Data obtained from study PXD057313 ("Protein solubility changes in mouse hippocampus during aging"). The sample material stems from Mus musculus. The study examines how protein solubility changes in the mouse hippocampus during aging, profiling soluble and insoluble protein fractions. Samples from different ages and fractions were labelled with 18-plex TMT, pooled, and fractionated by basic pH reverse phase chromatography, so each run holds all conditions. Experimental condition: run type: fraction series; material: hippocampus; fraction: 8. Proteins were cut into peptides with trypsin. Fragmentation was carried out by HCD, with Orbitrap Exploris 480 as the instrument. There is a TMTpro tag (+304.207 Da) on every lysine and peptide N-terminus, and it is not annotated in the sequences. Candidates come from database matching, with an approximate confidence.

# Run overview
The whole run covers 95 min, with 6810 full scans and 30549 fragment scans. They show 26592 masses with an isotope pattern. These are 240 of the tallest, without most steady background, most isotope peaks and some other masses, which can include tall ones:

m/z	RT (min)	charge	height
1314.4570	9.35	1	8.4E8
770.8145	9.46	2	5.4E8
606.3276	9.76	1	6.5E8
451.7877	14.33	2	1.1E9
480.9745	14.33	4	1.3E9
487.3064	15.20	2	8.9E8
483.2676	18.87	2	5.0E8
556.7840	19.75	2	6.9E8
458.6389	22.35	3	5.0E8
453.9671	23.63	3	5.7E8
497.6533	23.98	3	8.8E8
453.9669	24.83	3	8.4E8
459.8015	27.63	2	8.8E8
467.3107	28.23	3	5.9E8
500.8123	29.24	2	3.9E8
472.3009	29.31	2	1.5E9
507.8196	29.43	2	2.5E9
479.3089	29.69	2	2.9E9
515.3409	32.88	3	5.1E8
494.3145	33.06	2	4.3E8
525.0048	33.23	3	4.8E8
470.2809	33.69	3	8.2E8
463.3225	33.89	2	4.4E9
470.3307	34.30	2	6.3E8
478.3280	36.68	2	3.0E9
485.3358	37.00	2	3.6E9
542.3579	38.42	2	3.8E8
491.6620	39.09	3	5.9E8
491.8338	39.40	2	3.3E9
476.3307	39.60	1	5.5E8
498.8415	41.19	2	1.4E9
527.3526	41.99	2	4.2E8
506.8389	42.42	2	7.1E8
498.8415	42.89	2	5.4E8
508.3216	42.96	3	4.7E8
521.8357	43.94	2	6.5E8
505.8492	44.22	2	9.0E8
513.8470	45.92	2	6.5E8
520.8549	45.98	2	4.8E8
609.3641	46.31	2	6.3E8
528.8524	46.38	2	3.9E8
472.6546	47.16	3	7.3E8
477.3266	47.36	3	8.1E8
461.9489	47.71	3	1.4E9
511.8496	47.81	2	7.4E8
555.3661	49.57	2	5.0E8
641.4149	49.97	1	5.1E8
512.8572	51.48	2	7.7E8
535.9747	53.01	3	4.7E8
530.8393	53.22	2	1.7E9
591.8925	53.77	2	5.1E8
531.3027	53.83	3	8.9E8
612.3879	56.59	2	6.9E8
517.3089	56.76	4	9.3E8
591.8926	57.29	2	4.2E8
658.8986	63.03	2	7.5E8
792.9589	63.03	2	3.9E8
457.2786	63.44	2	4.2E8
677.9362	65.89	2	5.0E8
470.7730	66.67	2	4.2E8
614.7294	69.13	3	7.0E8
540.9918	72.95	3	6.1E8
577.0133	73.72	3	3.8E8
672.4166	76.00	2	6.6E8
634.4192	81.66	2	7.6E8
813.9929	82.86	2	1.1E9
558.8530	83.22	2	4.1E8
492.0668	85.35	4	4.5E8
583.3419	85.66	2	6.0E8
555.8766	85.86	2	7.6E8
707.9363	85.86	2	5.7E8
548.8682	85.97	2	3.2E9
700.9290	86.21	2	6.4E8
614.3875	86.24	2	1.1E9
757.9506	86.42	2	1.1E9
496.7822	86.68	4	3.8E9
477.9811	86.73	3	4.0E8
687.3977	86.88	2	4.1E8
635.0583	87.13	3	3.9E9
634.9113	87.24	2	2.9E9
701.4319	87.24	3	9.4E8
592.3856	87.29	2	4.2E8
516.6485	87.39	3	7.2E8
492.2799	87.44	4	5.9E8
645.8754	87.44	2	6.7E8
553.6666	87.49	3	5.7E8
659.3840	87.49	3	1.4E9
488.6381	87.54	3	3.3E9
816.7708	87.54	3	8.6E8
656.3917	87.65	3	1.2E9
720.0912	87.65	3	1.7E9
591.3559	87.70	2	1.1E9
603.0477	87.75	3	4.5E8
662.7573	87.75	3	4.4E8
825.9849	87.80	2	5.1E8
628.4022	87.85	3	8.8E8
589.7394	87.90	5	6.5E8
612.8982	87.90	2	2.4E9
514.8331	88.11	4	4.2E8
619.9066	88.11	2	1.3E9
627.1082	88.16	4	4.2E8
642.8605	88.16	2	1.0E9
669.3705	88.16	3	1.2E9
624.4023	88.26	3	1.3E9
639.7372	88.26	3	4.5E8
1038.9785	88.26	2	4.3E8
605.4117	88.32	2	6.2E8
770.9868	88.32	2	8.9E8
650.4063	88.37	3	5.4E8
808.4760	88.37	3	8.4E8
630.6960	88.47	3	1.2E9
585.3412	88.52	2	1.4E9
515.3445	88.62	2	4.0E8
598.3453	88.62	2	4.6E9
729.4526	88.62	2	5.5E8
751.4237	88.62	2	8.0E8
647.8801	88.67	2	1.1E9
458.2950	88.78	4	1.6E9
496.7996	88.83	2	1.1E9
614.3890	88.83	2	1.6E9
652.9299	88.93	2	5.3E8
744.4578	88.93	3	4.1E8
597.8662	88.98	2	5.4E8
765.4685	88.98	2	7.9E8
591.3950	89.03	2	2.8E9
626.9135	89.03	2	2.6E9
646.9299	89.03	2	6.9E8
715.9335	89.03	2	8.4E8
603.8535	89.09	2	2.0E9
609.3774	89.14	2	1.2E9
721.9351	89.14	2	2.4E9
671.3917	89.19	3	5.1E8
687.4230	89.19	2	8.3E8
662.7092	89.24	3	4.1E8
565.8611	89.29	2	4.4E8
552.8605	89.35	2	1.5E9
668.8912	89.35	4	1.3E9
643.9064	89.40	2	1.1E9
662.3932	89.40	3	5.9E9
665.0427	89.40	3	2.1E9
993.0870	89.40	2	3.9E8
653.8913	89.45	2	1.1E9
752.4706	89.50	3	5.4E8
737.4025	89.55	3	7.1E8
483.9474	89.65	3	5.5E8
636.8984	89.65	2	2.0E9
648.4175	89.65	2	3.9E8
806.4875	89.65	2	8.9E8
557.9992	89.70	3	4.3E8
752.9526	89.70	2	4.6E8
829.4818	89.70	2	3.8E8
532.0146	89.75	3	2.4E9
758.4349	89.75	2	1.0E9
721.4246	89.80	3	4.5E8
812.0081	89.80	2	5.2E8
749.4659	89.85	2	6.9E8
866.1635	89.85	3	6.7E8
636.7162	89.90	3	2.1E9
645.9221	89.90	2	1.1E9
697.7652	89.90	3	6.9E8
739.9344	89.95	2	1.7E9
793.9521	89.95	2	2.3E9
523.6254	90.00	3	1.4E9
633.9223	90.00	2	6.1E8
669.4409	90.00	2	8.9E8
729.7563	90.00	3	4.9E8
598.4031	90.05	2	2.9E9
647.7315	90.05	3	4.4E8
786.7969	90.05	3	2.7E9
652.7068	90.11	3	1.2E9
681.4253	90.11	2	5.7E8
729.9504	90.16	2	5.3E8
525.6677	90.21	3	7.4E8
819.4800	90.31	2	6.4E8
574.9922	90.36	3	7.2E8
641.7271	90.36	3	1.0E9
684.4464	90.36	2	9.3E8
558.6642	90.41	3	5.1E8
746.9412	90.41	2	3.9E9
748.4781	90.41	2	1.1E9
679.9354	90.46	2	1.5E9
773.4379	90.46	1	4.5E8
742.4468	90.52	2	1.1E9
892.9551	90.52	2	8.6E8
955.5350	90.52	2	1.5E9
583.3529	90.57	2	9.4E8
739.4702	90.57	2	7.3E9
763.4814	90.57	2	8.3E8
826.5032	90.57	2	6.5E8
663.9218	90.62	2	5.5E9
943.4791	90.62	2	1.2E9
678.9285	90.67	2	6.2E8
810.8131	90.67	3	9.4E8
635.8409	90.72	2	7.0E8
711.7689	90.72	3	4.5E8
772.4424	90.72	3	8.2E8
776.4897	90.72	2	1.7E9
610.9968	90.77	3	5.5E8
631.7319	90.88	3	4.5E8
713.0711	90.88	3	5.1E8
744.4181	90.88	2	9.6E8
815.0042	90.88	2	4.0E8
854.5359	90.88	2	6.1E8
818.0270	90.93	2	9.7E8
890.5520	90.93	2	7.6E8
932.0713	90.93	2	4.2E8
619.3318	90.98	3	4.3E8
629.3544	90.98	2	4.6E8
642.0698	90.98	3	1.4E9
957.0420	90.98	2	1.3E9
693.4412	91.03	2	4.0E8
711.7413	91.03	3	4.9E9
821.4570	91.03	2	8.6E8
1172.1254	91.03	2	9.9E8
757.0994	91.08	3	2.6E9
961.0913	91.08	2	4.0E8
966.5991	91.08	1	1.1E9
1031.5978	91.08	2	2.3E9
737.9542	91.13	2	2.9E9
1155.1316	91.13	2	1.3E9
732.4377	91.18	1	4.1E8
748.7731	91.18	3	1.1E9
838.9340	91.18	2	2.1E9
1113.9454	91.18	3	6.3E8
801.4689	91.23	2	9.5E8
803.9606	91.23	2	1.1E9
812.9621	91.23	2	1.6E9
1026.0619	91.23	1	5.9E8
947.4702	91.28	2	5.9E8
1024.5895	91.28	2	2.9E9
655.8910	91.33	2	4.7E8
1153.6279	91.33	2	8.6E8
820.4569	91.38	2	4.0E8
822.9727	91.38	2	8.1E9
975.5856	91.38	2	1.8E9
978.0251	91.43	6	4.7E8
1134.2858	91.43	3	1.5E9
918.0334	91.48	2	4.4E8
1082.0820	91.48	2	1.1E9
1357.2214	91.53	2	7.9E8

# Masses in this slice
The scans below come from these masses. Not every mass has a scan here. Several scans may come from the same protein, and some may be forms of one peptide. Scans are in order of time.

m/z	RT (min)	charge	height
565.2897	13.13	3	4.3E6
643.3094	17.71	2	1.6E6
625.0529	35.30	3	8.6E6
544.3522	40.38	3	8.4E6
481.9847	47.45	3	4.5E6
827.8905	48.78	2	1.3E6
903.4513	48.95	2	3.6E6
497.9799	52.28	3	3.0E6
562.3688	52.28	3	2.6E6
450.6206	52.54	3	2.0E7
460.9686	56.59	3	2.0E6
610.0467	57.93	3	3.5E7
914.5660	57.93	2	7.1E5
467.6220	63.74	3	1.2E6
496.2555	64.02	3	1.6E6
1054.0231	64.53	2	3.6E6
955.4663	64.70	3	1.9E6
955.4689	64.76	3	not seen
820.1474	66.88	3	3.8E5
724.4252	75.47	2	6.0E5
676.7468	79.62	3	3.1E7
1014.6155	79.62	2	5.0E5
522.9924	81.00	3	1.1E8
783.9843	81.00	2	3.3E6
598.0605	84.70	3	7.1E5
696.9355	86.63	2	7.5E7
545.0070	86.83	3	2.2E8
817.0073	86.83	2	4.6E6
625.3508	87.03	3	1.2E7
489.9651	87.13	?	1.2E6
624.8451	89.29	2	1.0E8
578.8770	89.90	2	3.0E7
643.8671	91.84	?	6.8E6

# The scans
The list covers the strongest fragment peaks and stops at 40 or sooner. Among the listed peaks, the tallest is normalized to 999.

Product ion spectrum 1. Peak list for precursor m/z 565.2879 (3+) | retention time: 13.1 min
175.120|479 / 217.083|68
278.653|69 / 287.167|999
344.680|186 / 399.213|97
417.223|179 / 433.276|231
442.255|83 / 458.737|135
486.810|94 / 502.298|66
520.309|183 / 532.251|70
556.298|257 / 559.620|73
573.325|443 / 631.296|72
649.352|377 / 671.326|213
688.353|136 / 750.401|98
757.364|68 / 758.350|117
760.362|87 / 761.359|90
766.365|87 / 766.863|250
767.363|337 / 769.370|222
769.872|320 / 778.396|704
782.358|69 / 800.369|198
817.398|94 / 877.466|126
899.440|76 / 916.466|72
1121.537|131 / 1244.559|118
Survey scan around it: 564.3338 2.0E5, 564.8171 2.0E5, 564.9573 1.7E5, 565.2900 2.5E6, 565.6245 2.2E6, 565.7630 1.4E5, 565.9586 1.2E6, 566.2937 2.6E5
Shortlist: {"QSEEVEDGGGARR": "confident"}
Assigned peaks: 287.17 = y6^2 | 778.40 = b4 | 175.12 = y1 | 573.33 = y6 | 649.35 = b3 | 556.30 = y6-17 | 433.28 = b1 | 671.33 = y7-17 | 800.37 = y8-17 | 344.68 = y7^2 | 520.31 = b2 | 688.35 = y7 | 458.74 = y9^2 | 1121.54 = b7 | 877.47 = b5 | 1244.56 = y12-17 | 750.40 = a4 | 817.40 = y8 | 442.26 = y4-17 | 899.44 = y9-17 | 631.30 = y12^2 | 916.47 = y9 | 278.65 = y6-17^2 | 217.08 = int SE | 502.30 = b2-18

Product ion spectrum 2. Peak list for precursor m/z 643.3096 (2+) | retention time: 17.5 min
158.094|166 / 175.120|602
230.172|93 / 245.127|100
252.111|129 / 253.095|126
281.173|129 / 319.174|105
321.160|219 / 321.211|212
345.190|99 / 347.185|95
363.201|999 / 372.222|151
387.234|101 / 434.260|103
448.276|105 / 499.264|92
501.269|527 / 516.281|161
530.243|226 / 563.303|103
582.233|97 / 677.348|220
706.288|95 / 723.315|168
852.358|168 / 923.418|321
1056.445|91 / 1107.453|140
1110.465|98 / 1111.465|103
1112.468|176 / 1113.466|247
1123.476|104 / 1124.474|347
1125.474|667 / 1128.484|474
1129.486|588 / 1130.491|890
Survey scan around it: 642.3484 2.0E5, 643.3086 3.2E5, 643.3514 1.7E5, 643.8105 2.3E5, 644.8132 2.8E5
Shortlist: {"EENMDTSR": "confident"}
Assigned peaks: 363.20 = y3 | 175.12 = y1 | 923.42 = b5 | 677.35 = b3 | 852.36 = y7 | 723.32 = y6 | 158.09 = y1-17 | 434.26 = b1 | 563.30 = b2 | 245.13 = y2-17 | 345.19 = y3-18 | 706.29 = y6-17

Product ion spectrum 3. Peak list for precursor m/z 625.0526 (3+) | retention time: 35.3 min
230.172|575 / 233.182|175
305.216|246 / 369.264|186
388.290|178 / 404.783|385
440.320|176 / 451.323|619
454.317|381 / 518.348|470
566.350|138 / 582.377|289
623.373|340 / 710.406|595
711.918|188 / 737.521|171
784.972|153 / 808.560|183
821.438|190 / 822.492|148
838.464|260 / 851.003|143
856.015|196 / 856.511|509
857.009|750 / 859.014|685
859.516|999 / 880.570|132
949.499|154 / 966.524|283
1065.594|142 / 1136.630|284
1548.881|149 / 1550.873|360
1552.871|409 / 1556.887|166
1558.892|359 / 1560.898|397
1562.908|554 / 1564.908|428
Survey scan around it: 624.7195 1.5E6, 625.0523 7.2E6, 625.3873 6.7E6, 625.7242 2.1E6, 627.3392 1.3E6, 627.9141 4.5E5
Shortlist: {"KAVQQSGDK": "confident"}
Assigned peaks: 451.32 = y1 | 710.41 = y4 | 518.35 = b4^2 | 404.78 = b2^2 | 454.32 = b3^2 | 623.37 = y3 | 582.38 = b5^2 | 1136.63 = y8 | 966.52 = y6 | 838.46 = y5 | 305.22 = intact tag | 821.44 = y5-17 | 711.92 = b8^2 | 369.26 = b1^2 | 808.56 = b2 | 737.52 = b1 | 949.50 = y6-17 | 1065.59 = y7 | 566.35 = y2

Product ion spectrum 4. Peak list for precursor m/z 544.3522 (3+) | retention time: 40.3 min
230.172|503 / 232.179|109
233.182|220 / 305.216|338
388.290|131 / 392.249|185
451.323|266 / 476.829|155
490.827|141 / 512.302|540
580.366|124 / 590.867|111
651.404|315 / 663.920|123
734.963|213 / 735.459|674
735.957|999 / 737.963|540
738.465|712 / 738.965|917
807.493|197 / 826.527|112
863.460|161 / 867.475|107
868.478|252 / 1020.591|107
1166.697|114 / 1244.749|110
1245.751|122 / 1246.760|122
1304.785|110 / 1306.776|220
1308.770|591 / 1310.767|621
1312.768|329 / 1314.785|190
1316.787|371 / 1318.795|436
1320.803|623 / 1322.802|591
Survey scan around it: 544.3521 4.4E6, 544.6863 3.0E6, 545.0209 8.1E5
Shortlist: {"SKGVAEK": "probable"}
Assigned peaks: 305.22 = intact tag | 651.40 = y3 | 451.32 = y1 | 807.49 = y5 | 392.25 = b1 | 490.83 = b4^2 | 580.37 = y2 | 590.87 = b6^2

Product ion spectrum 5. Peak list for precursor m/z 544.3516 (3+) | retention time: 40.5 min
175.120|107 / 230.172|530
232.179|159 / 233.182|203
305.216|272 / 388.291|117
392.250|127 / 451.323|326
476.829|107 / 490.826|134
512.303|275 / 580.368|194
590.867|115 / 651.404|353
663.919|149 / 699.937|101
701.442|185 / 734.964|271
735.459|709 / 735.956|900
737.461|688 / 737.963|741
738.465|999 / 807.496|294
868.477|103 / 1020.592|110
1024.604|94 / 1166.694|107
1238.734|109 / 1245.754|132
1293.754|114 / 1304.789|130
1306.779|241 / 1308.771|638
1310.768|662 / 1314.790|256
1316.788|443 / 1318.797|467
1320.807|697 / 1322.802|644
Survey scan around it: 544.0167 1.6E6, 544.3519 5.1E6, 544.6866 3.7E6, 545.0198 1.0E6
Same precursor as scan 4 and at about the same time. Shared peaks include scan 4's b1, b4^2, b6^2, y1, y2, y3 and y5.
Shortlist: {"SKGVAEK": "probable"}
Assigned peaks: 651.40 = y3 | 451.32 = y1 | 807.50 = y5 | 305.22 = intact tag | 580.37 = y2 | 490.83 = b4^2 | 392.25 = b1 | 590.87 = b6^2

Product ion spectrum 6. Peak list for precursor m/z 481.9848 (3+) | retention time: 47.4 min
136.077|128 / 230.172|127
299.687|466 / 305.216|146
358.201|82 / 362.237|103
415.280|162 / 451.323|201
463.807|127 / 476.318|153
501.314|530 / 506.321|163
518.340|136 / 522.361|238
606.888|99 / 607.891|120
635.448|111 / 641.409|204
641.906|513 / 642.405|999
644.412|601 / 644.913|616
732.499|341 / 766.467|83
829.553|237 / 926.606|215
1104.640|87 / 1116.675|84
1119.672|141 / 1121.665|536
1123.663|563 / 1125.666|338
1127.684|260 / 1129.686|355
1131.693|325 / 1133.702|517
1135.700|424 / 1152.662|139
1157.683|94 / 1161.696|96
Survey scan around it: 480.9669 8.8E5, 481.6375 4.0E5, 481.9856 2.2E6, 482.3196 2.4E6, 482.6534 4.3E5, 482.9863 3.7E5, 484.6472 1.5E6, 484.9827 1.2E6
Shortlist: {"GRPPPLAK": "confident"}
Assigned peaks: 501.31 = b2-17 | 299.69 = b3-17^2 | 732.50 = y4 | 522.36 = y2 | 829.55 = y5 | 926.61 = y6 | 451.32 = y1 | 415.28 = y5^2 | 305.22 = intact tag | 518.34 = b2 | 463.81 = y6^2 | 635.45 = y3 | 362.24 = b1

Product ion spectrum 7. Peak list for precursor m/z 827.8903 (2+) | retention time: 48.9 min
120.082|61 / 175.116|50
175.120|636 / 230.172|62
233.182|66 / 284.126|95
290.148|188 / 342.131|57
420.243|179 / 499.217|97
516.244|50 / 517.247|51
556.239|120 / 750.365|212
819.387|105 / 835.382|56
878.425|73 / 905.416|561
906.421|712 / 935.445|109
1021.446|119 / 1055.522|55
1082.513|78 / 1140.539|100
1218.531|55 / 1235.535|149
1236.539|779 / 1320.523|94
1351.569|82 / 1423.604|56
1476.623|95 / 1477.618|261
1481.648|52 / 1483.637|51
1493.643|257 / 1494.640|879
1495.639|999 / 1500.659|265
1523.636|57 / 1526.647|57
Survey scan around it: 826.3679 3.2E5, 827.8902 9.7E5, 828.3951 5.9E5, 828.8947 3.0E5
Shortlist: {"DSQDAGGFGPEDR": "confident"}
Assigned peaks: 175.12 = y1 | 905.42 = y9 | 750.37 = b4 | 290.15 = y2 | 420.24 = b1 | 1235.54 = y12 | 556.24 = y5-17 | 935.45 = b7 | 499.22 = y4-17 | 284.13 = int GPE | 1082.51 = b8 | 878.43 = b6 | 120.08 = imm(F) | 342.13 = int PED | 516.24 = y4

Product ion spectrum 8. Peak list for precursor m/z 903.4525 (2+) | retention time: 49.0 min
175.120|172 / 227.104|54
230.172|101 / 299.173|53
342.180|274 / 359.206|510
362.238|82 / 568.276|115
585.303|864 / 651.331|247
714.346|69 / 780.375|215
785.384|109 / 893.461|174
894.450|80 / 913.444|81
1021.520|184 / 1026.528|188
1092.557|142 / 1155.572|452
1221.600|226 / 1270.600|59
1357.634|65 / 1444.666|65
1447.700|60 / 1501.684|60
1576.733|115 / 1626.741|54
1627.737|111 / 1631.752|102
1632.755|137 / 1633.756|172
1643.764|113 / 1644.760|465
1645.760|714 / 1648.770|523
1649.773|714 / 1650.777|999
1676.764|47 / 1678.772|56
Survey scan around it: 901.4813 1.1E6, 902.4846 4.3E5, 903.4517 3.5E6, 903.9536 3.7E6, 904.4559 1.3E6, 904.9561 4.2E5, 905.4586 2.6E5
Shortlist: {"GSSDELQAEPEPSR": "confident"}
Assigned peaks: 585.30 = y5 | 359.21 = y3 | 1155.57 = y10 | 342.18 = y3-17 | 651.33 = b4 | 1221.60 = b9 | 780.38 = b5 | 1026.53 = y9 | 1021.52 = b7 | 893.46 = b6 | 175.12 = y1 | 1092.56 = b8 | 568.28 = y5-17 | 785.38 = y7 | 362.24 = b1 | 913.44 = y8 | 894.45 = p-18^2 | 714.35 = y6 | 1444.67 = y13 | 1357.63 = y12 | 1447.70 = b11 | 1270.60 = y11 | 227.10 = int EP

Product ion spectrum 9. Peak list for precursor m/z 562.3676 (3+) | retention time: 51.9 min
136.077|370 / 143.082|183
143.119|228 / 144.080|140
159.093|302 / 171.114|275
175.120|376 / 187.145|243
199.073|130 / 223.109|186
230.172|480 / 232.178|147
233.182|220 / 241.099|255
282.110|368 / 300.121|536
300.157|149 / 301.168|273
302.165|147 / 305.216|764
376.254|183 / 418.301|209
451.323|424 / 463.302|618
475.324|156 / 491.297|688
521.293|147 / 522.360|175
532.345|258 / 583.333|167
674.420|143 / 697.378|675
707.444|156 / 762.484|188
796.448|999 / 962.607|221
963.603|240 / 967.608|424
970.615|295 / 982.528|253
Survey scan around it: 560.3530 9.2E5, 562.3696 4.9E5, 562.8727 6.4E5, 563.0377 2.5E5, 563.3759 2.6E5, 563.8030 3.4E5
Shortlist: {"AVTPEKK": "probable"}
Assigned peaks: 305.22 = intact tag | 451.32 = y1 | 376.25 = b1 | 475.32 = b2

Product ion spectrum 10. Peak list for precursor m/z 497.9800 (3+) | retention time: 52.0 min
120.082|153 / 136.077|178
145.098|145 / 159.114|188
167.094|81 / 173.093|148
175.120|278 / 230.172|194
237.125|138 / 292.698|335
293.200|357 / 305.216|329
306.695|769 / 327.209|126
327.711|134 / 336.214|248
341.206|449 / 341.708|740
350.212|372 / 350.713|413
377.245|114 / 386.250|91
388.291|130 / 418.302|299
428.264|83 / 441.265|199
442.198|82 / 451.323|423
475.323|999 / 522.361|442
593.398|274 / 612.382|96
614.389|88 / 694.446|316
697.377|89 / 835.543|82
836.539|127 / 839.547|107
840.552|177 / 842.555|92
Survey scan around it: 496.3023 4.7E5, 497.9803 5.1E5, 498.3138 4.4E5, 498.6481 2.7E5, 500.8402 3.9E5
Shortlist: {"LGHSVTAAK": "confident"}
Assigned peaks: 475.32 = b2 | 306.70 = b3^2 | 341.21 = b4-18^2 | 522.36 = y2 | 451.32 = y1 | 350.21 = b4^2 | 305.22 = intact tag | 694.45 = y4 | 418.30 = b1 | 593.40 = y3 | 441.27 = b6-18^2 | 173.09 = int TA | 145.10 = int TA-28 | 612.38 = b3

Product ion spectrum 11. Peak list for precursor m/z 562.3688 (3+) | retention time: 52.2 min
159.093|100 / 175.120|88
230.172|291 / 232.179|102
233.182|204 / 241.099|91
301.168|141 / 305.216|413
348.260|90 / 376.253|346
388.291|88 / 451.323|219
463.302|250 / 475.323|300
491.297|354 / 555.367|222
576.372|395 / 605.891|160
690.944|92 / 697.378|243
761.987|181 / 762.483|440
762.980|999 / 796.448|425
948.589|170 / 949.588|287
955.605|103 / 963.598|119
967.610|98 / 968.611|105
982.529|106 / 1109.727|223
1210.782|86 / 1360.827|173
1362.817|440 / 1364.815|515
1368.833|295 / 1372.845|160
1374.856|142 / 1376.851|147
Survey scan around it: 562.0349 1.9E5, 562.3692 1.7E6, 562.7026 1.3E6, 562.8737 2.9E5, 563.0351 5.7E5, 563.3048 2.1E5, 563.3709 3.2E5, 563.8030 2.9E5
The same precursor as scan 9 and at about the same time. Shared peaks include scan 9's b1, b2 and y1.
Shortlist: {"AVTPEKK": "probable"}
Assigned peaks: 305.22 = intact tag | 576.37 = b3 | 376.25 = b1 | 475.32 = b2 | 1109.73 = y4 | 555.37 = y4^2 | 451.32 = y1 | 605.89 = y5^2 | 348.26 = a1 | 1210.78 = y5

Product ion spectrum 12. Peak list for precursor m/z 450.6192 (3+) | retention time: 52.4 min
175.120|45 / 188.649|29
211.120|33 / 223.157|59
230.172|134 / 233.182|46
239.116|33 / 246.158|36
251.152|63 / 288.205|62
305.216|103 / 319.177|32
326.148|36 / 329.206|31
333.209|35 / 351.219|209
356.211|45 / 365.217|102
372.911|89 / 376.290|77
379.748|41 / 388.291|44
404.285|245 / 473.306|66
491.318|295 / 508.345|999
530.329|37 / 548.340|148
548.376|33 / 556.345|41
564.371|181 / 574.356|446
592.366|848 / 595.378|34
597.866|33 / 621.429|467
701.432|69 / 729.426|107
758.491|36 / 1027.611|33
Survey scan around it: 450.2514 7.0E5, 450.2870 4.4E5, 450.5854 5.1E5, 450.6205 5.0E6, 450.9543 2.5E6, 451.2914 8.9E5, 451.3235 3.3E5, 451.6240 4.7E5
Shortlist: {"VSTHLGK": "probable"}
Assigned peaks: 508.35 = y2 | 592.37 = b3 | 621.43 = y3 | 574.36 = b3-18 | 491.32 = b2 | 404.29 = b1 | 564.37 = a3 | 729.43 = b4 | 305.22 = intact tag | 365.22 = b4^2 | 376.29 = a1 | 701.43 = a4 | 473.31 = b2-18 | 251.15 = int HL | 223.16 = int HL-28 | 356.21 = b4-18^2 | 379.75 = y4^2 | 758.49 = y4 | 326.15 = int STH | 239.12 = int TH | 211.12 = int TH-28

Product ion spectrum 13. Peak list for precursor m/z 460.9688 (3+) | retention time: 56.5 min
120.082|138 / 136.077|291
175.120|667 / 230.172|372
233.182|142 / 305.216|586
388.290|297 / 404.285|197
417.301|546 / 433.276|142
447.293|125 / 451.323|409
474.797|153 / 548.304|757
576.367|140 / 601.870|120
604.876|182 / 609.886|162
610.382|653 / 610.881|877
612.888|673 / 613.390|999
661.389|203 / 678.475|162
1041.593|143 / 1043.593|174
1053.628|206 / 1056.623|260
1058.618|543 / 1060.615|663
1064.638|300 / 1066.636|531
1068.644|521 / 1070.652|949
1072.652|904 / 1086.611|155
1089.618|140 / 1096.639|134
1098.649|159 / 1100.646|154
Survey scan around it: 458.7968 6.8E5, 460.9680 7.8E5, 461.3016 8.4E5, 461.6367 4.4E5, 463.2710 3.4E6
Shortlist: {"AGDRLIK": "probable"}
Assigned peaks: 548.30 = b3 | 305.22 = intact tag | 417.30 = y4^2 | 451.32 = y1 | 433.28 = b2

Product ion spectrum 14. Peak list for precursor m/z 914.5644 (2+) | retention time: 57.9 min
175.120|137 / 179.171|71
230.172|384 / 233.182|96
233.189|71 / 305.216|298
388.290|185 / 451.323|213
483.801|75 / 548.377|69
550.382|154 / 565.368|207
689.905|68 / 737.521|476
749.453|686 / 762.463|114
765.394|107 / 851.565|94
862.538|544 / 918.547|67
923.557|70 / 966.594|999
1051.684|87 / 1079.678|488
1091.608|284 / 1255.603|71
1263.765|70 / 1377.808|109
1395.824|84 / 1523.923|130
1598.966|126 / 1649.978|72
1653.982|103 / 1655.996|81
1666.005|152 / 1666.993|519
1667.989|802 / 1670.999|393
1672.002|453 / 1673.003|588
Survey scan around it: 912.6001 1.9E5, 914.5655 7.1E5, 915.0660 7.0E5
Shortlist: {"KGGDLPSNK": "confident"}
Assigned peaks: 966.59 = b4 | 749.45 = y4 | 862.54 = y5 | 1079.68 = b5 | 737.52 = b1 | 305.22 = intact tag | 1091.61 = y8 | 451.32 = y1 | 565.37 = y2 | 1377.81 = b8 | 851.57 = b3 | 1051.68 = a5 | 483.80 = b4^2 | 1263.77 = b7

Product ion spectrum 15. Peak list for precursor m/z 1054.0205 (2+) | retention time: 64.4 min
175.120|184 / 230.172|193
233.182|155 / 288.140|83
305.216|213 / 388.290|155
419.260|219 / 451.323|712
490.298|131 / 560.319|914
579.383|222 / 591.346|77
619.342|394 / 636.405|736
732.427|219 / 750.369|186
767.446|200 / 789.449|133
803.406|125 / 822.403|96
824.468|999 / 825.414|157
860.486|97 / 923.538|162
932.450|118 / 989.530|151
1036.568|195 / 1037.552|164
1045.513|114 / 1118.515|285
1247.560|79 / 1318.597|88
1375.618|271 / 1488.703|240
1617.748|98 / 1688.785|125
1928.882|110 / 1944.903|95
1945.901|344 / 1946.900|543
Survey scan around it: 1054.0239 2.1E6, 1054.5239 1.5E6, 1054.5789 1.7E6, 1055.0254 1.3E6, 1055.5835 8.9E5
Shortlist: {"NAELGAEGEEQDSVAQR": "confident"}
Assigned peaks: 560.32 = y5 | 619.34 = b3 | 1118.52 = y10 | 1375.62 = y13 | 1488.70 = y14 | 419.26 = b1 | 732.43 = b4 | 305.22 = intact tag | 175.12 = y1 | 989.53 = b7 | 789.45 = b5 | 490.30 = b2 | 1688.79 = y16 | 803.41 = y7 | 932.45 = y8 | 1045.51 = p-17^2 | 1617.75 = y15 | 860.49 = b6 | 1318.60 = y12 | 1247.56 = y11 | 591.35 = a3

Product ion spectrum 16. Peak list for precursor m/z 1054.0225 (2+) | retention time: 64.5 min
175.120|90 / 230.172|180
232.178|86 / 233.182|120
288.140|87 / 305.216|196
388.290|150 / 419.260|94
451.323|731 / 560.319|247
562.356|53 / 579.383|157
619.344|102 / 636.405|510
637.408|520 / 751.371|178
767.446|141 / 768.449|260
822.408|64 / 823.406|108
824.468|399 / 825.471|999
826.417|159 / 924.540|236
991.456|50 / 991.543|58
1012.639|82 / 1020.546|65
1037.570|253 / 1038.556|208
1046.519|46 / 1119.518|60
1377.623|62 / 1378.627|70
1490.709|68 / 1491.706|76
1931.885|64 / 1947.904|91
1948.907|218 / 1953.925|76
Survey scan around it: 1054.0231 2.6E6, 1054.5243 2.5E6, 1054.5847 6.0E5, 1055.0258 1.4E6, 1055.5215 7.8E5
The same precursor as scan 15 and at about the same time. Recurring here: scan 15's b1, b3, y1 and y5.
Shortlist: {"NAELGAEGEEQDSVAQR": "probable"}
Assigned peaks: 560.32 = y5 | 305.22 = intact tag | 619.34 = b3 | 419.26 = b1 | 175.12 = y1

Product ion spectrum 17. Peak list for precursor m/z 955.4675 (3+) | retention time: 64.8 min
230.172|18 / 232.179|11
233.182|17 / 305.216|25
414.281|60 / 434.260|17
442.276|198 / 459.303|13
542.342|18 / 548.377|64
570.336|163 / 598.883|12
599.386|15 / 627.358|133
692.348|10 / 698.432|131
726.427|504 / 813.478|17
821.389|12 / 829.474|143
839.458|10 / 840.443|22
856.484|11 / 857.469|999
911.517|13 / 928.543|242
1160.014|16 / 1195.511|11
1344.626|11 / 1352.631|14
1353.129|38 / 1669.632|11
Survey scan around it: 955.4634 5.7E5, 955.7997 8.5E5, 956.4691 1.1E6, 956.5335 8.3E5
Shortlist: {"EEEEEEDEDDDSKEPK": "probable"}
Assigned peaks: 548.38 = y2 | 305.22 = intact tag | 434.26 = b1 | 599.39 = y5^2 13C | 821.39 = b4 | 598.88 = y5^2 | 692.35 = b3

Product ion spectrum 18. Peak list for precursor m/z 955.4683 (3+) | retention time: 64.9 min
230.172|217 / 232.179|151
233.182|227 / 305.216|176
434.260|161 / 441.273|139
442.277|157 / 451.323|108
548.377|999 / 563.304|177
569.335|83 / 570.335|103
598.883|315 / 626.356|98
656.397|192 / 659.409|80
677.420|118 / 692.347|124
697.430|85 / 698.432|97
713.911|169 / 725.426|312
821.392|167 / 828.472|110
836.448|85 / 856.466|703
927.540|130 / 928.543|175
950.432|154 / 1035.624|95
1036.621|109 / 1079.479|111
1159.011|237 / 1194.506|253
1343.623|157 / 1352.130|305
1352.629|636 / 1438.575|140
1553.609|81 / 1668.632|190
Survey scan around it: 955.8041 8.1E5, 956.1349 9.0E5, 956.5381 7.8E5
The same precursor as scan 17 and at about the same time. Recurring here: scan 17's b1, b3, b4, y2 and y5^2.
Shortlist: {"EEEEEEDEDDDSKEPK": "confident"}
Assigned peaks: 548.38 = y2 | 598.88 = y5^2 | 1194.51 = b7 | 1159.01 = b14^2 | 656.40 = y6^2 | 1668.63 = b11 | 563.30 = b2 | 305.22 = intact tag | 713.91 = y7^2 | 821.39 = b4 | 434.26 = b1 | 950.43 = b5 | 1438.58 = b9 | 692.35 = b3 | 677.42 = y3 | 1079.48 = b6 | 451.32 = y1 | 1553.61 = b10 | 659.41 = y3-18

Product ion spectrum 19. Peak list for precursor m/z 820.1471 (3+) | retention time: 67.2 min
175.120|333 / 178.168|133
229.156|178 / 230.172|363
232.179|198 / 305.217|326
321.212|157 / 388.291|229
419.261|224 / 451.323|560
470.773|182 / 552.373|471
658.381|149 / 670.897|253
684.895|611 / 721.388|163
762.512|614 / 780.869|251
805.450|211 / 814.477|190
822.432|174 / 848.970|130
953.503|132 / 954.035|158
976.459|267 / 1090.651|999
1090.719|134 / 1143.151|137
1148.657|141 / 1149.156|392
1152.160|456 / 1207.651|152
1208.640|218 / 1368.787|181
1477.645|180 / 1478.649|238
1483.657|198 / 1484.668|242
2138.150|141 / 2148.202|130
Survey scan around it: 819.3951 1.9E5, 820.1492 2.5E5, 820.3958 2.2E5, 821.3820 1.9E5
Shortlist: {"NSSQTGGKPGSSPITK": "confident"}
Assigned peaks: 1090.65 = y8 | 762.51 = y4 | 684.90 = b8^2 | 451.32 = y1 | 552.37 = y2 | 305.22 = intact tag | 419.26 = b1 | 805.45 = b11^2 | 814.48 = p-17^3 | 1368.79 = b8 | 822.43 = b5 | 721.39 = b4 | 954.04 = b14^2 | 848.97 = b12^2

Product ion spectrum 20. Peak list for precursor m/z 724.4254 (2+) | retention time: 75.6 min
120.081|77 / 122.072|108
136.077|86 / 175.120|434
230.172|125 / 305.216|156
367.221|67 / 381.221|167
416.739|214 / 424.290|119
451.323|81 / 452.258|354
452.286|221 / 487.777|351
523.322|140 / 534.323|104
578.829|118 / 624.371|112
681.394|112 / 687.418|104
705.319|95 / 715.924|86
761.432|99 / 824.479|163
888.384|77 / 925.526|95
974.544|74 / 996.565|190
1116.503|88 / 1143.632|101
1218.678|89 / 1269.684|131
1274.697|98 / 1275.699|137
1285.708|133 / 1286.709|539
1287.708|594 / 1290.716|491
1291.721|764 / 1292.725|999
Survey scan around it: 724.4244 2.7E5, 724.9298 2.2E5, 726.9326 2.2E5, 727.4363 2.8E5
Shortlist: {"FATHAAALSVR": "confident"}
Assigned peaks: 175.12 = y1 | 452.26 = b6^2 | 487.78 = b7^2 | 452.29 = b1 | 416.74 = b5^2 | 996.57 = y10 | 824.48 = y8 | 305.22 = intact tag | 523.32 = b2 | 424.29 = a1 | 578.83 = b9-18^2 | 624.37 = b3 | 687.42 = y7 | 761.43 = b4 | 925.53 = y9 | 120.08 = imm(F) | 974.54 = b7

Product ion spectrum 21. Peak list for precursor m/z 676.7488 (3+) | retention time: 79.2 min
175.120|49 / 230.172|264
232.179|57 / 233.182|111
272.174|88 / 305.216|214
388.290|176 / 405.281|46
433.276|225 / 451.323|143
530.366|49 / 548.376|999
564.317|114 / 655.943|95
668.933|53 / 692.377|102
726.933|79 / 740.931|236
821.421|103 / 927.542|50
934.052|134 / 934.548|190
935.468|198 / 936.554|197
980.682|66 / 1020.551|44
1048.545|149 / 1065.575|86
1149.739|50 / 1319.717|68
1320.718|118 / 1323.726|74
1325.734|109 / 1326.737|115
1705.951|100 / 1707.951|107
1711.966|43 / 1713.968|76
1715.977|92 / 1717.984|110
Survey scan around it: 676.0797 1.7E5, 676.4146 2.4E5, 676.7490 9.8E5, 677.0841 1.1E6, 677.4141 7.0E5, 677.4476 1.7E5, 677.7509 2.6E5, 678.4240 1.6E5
Shortlist: {"QMQENLKPK": "confident"}
Assigned peaks: 548.38 = y2 | 740.93 = b7^2 | 433.28 = b1 | 305.22 = intact tag | 935.47 = b5 | 1048.55 = b6 | 451.32 = y1 | 564.32 = b2 | 821.42 = b4 | 692.38 = b3 | 980.68 = y3 | 668.93 = y6^2 | 530.37 = y2-18 | 405.28 = a1 | 1020.55 = a6

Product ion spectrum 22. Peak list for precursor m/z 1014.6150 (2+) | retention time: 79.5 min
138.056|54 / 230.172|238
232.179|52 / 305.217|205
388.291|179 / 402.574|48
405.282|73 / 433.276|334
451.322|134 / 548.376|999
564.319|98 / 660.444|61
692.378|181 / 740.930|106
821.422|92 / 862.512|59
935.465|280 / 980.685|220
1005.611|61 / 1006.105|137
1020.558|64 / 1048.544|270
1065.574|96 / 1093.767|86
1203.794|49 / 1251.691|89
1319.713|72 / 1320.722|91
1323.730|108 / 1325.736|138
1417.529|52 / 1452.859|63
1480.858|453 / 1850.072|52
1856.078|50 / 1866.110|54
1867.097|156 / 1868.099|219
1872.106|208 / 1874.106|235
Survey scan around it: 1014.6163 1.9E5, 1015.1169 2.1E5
The same neutral mass as scan 21, in a different charge state and at about the same time. The peaks in common include that scan's b3, b4, b5, b6, b7^2, y1, y2 and y3.
Shortlist: {"QMQENLKPK": "confident"}
Assigned peaks: 548.38 = y2 | 1480.86 = b7 | 433.28 = b1 | 935.47 = b5 | 1048.54 = b6 | 980.69 = y3 | 305.22 = intact tag | 692.38 = b3 | 1006.11 = p-17^2 | 451.32 = y1 | 740.93 = b7^2 | 564.32 = b2 | 821.42 = b4 | 1093.77 = y4 | 405.28 = a1 | 1020.56 = a6 | 1452.86 = a7 | 660.44 = int NLK | 1005.61 = p-18^2

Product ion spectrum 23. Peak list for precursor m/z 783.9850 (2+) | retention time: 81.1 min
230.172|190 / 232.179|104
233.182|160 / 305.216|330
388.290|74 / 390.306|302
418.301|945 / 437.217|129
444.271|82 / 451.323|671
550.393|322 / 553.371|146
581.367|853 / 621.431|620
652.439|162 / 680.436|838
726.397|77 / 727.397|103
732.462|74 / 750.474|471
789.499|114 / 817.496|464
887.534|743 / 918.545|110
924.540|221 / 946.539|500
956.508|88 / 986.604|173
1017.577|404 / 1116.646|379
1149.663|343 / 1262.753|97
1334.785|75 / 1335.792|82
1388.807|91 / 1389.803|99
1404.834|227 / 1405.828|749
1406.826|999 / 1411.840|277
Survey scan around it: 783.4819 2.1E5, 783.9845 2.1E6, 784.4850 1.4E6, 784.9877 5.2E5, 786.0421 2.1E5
Shortlist: {"LYVHEAVK": "confident"}
Assigned peaks: 418.30 = b1 | 581.37 = b2 | 680.44 = b3 | 887.53 = y5 | 451.32 = y1 | 621.43 = y3 | 946.54 = b5 | 750.47 = y4 | 817.50 = b4 | 1017.58 = b6 | 1116.65 = b7 | 1149.66 = y7 | 305.22 = intact tag | 550.39 = y2 | 390.31 = a1 | 986.60 = y6 | 652.44 = a3 | 553.37 = a2 | 437.22 = int VHEA | 789.50 = a4 | 918.55 = a5 | 444.27 = y5^2 | 732.46 = y4-18

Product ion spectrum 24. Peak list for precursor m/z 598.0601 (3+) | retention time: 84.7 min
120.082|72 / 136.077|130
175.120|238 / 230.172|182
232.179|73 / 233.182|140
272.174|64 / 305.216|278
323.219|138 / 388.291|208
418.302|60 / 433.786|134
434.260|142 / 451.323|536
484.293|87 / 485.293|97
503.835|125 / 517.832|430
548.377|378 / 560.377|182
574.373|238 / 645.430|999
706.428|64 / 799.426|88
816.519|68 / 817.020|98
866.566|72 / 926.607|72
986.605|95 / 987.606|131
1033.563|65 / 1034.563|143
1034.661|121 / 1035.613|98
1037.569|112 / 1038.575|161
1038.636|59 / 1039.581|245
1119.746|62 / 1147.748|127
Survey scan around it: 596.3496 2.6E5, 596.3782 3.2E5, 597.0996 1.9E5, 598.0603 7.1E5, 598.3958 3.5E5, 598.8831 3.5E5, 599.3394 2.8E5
Shortlist: {"EKPAIPPK": "confident"}
Assigned peaks: 645.43 = y3 | 451.32 = y1 | 517.83 = b4^2 | 548.38 = y2 | 305.22 = intact tag | 574.37 = b5^2 | 434.26 = b1 | 323.22 = y3^2 | 433.79 = b2^2 | 1147.75 = b5 | 1034.66 = b4 | 926.61 = y6 | 866.57 = b2 | 1119.75 = a5

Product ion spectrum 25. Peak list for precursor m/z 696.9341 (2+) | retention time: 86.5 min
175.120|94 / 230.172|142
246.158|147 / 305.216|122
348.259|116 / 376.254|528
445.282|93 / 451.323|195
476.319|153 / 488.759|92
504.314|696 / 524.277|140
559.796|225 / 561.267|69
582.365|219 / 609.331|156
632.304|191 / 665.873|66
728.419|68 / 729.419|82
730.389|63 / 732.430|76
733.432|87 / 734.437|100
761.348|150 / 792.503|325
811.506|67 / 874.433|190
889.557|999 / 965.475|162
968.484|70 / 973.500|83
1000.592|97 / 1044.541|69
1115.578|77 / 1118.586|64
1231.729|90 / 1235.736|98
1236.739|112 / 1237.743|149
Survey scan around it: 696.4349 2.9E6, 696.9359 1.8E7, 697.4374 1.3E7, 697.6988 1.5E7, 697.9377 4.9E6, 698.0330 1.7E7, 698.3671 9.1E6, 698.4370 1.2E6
Shortlist: {"AQPPLMK": "confident"}
Assigned peaks: 889.56 = y5 | 504.31 = b2 | 376.25 = b1 | 792.50 = y4 | 582.37 = y2 | 451.32 = y1 | 476.32 = a2 | 305.22 = intact tag | 348.26 = a1 | 1000.59 = y6-17 | 445.28 = y5^2 | 811.51 = b5

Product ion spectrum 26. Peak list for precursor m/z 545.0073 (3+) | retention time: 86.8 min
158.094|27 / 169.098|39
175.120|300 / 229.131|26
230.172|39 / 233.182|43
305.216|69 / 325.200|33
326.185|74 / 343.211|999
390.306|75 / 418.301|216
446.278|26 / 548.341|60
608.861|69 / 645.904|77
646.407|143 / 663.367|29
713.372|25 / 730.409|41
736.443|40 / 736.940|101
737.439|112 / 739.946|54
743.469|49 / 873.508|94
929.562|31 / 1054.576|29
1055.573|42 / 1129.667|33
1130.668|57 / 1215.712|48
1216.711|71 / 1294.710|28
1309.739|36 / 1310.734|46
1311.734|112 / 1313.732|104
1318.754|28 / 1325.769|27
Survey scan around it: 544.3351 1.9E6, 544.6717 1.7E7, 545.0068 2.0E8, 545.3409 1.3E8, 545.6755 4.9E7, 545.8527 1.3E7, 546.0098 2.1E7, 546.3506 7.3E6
Shortlist: {"LPLDKDPAR": "confident"}
Assigned peaks: 343.21 = y3 | 175.12 = y1 | 418.30 = b1 | 873.51 = int PLDKD | 645.90 = b6^2 | 390.31 = a1 | 326.19 = y3-17 | 1216.71 = y8 13C | 305.22 = intact tag | 548.34 = int DK | 743.47 = b4 | 1215.71 = y8 | 169.10 = int PA | 325.20 = y3-18 | 663.37 = int DKD | 158.09 = y1-17 | 229.13 = y2-17

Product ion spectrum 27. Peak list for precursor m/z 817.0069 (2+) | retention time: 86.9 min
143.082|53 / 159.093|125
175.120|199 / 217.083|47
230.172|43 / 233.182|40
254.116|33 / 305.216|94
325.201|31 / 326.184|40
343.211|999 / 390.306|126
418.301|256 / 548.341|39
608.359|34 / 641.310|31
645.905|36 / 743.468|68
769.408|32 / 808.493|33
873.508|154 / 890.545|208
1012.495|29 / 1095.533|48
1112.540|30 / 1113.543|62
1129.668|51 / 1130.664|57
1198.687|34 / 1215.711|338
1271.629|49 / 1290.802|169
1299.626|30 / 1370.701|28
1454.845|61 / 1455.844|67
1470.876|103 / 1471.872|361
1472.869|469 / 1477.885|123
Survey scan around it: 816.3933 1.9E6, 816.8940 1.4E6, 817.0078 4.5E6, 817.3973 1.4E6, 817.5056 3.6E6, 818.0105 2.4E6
Same neutral mass as scan 26, in a different charge state and at about the same time. Shared peaks include that scan's b1, b4, b6^2, y1, y3 and y8.
Shortlist: {"LPLDKDPAR": "probable"}
Assigned peaks: 343.21 = y3 | 1215.71 = y8 | 418.30 = b1 | 890.55 = y5 | 175.12 = y1 | 1290.80 = b6 | 873.51 = int PLDKD | 390.31 = a1 | 305.22 = intact tag | 743.47 = b4 | 326.18 = y3-17 | 548.34 = int DK | 645.91 = b6^2 | 1198.69 = y8-17 | 608.36 = y8^2 | 808.49 = p-17^2 | 325.20 = y3-18

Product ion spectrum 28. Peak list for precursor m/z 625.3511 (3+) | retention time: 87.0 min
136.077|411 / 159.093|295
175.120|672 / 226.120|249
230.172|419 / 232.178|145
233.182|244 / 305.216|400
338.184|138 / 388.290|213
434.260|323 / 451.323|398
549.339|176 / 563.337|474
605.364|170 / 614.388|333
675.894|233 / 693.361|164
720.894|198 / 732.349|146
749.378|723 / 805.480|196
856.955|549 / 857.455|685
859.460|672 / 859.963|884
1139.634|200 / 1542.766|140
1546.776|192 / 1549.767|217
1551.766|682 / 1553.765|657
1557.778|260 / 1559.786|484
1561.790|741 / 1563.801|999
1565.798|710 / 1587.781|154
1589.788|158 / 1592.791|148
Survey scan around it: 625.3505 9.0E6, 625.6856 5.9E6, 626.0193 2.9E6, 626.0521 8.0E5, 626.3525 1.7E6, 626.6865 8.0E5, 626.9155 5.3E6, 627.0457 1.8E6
Shortlist: {"EMQKPQWYR": "confident"}
Assigned peaks: 749.38 = y5 | 175.12 = y1 | 563.34 = b4^2 | 136.08 = imm(Y) | 305.22 = intact tag | 434.26 = b1 | 159.09 = imm(W) | 675.89 = b6^2 | 720.89 = y8^2 | 693.36 = b3 | 732.35 = y5-17 | 338.18 = y2

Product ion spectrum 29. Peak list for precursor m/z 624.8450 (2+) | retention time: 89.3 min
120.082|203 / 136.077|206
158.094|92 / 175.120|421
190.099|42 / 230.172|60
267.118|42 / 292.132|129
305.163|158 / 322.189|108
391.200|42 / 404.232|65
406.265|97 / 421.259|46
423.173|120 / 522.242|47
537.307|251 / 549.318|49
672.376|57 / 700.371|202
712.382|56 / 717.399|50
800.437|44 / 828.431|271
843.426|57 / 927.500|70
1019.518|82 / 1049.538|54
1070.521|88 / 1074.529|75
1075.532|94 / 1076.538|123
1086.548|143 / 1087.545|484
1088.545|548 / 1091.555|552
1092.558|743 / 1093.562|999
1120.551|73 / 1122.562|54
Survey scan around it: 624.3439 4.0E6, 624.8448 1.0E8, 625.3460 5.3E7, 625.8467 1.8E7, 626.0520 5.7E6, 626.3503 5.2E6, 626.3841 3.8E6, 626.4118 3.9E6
Shortlist: {"TMYQVFR": "confident"}
Assigned peaks: 175.12 = y1 | 828.43 = b4 | 537.31 = b2 | 136.08 = imm(Y) | 120.08 = imm(F) | 700.37 = b3 | 305.16 = y2-17 | 423.17 = int MYQ | 322.19 = y2 | 406.27 = b1 | 158.09 = y1-17 | 927.50 = b5 | 404.23 = y3-17 | 843.43 = y6 | 672.38 = a3 | 712.38 = y5 | 549.32 = y4 | 522.24 = int MYQV | 421.26 = y3 | 800.44 = a4 | 391.20 = int YQV

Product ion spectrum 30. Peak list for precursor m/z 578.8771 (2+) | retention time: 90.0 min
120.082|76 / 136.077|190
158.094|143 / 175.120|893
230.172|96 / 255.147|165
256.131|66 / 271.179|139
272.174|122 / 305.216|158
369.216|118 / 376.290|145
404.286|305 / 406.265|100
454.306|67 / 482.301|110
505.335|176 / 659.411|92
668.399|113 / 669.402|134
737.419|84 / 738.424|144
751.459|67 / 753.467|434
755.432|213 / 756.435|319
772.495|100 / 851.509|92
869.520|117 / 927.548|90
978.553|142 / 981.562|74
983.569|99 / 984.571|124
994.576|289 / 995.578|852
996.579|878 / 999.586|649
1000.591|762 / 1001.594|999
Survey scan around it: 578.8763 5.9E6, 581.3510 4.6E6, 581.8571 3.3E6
Shortlist: {"VPGTLLPR": "confident"}
Assigned peaks: 175.12 = y1 | 753.47 = y7 | 404.29 = b1 | 255.15 = y2-17 | 305.22 = intact tag | 376.29 = a1 | 158.09 = y1-17 | 272.17 = y2 | 369.22 = int PGTL | 482.30 = int PGTLL | 772.50 = b5 | 659.41 = b4 | 256.13 = int PGT

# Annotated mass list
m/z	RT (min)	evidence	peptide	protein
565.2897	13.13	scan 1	QSEEVEDGGGARR	Acsl6
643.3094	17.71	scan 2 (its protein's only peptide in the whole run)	EENMDTSR	Zer1 (rests on one peptide)
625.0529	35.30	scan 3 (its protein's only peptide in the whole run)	KAVQQSGDK	UPF0729 protein C18orf32 homolog (Q91WE4) (rests on one peptide)
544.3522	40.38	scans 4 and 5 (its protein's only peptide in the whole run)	SKGVAEK	Vps45 (rests on one peptide)
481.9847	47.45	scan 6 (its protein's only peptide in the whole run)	GRPPPLAK	Fam171b (rests on one peptide)
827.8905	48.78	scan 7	DSQDAGGFGPEDR	Plec
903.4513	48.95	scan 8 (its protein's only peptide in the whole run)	GSSDELQAEPEPSR	Dlg1 (rests on one peptide)
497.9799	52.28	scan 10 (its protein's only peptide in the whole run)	LGHSVTAAK	Sfxn3 (rests on one peptide)
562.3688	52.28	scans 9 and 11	AVTPEKK	Pnma8b
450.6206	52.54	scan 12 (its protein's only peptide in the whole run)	VSTHLGK	Tmem65 (rests on one peptide)
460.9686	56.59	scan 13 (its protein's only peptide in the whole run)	AGDRLIK	Ptpn13 (rests on one peptide)
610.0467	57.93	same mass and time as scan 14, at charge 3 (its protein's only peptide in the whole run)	KGGDLPSNK	Nfasc (rests on one peptide)
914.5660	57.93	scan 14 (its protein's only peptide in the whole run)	KGGDLPSNK	Nfasc (rests on one peptide)
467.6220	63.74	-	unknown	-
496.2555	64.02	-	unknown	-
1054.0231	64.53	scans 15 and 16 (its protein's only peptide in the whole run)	NAELGAEGEEQDSVAQR	Gprasp2 (rests on one peptide)
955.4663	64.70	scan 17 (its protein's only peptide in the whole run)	EEEEEEDEDDDSKEPK	Chd4 (rests on one peptide)
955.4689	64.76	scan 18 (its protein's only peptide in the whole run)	EEEEEEDEDDDSKEPK	Chd4 (rests on one peptide)
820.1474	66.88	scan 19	NSSQTGGKPGSSPITK	Med1
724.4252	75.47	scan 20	FATHAAALSVR	Sfpq
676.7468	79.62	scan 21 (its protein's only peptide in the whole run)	QMQENLKPK	Ptk2b (rests on one peptide)
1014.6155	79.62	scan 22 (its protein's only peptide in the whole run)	QMQENLKPK	Ptk2b (rests on one peptide)
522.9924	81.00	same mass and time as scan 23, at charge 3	LYVHEAVK	Plec
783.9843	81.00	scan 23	LYVHEAVK	Plec
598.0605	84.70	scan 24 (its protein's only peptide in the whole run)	EKPAIPPK	Prag1 (rests on one peptide)
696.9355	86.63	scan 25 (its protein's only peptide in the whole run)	AQPPLMK	Actr10 (rests on one peptide)
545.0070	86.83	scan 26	LPLDKDPAR	Plec
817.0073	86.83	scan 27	LPLDKDPAR	Plec
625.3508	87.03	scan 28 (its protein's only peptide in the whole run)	EMQKPQWYR	Mtor (rests on one peptide)
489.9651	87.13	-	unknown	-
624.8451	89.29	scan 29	TMYQVFR	Acsl6
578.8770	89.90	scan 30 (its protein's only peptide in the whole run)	VPGTLLPR	Aida (rests on one peptide)
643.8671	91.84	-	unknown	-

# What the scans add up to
- Scans 1 and 29: 2 peptides of Long-chain-fatty-acid--CoA ligase 6 (Acsl6, Q91WC3). These scans cover residues 60-72 and 91-97 of its 697 residues.
- Scans 7, 23, 26 and 27: 3 peptides of Plectin (Plec, Q9QXS1). These scans cover residues 1084-1096, 1154-1162 and 3551-3558 of its 4691 residues.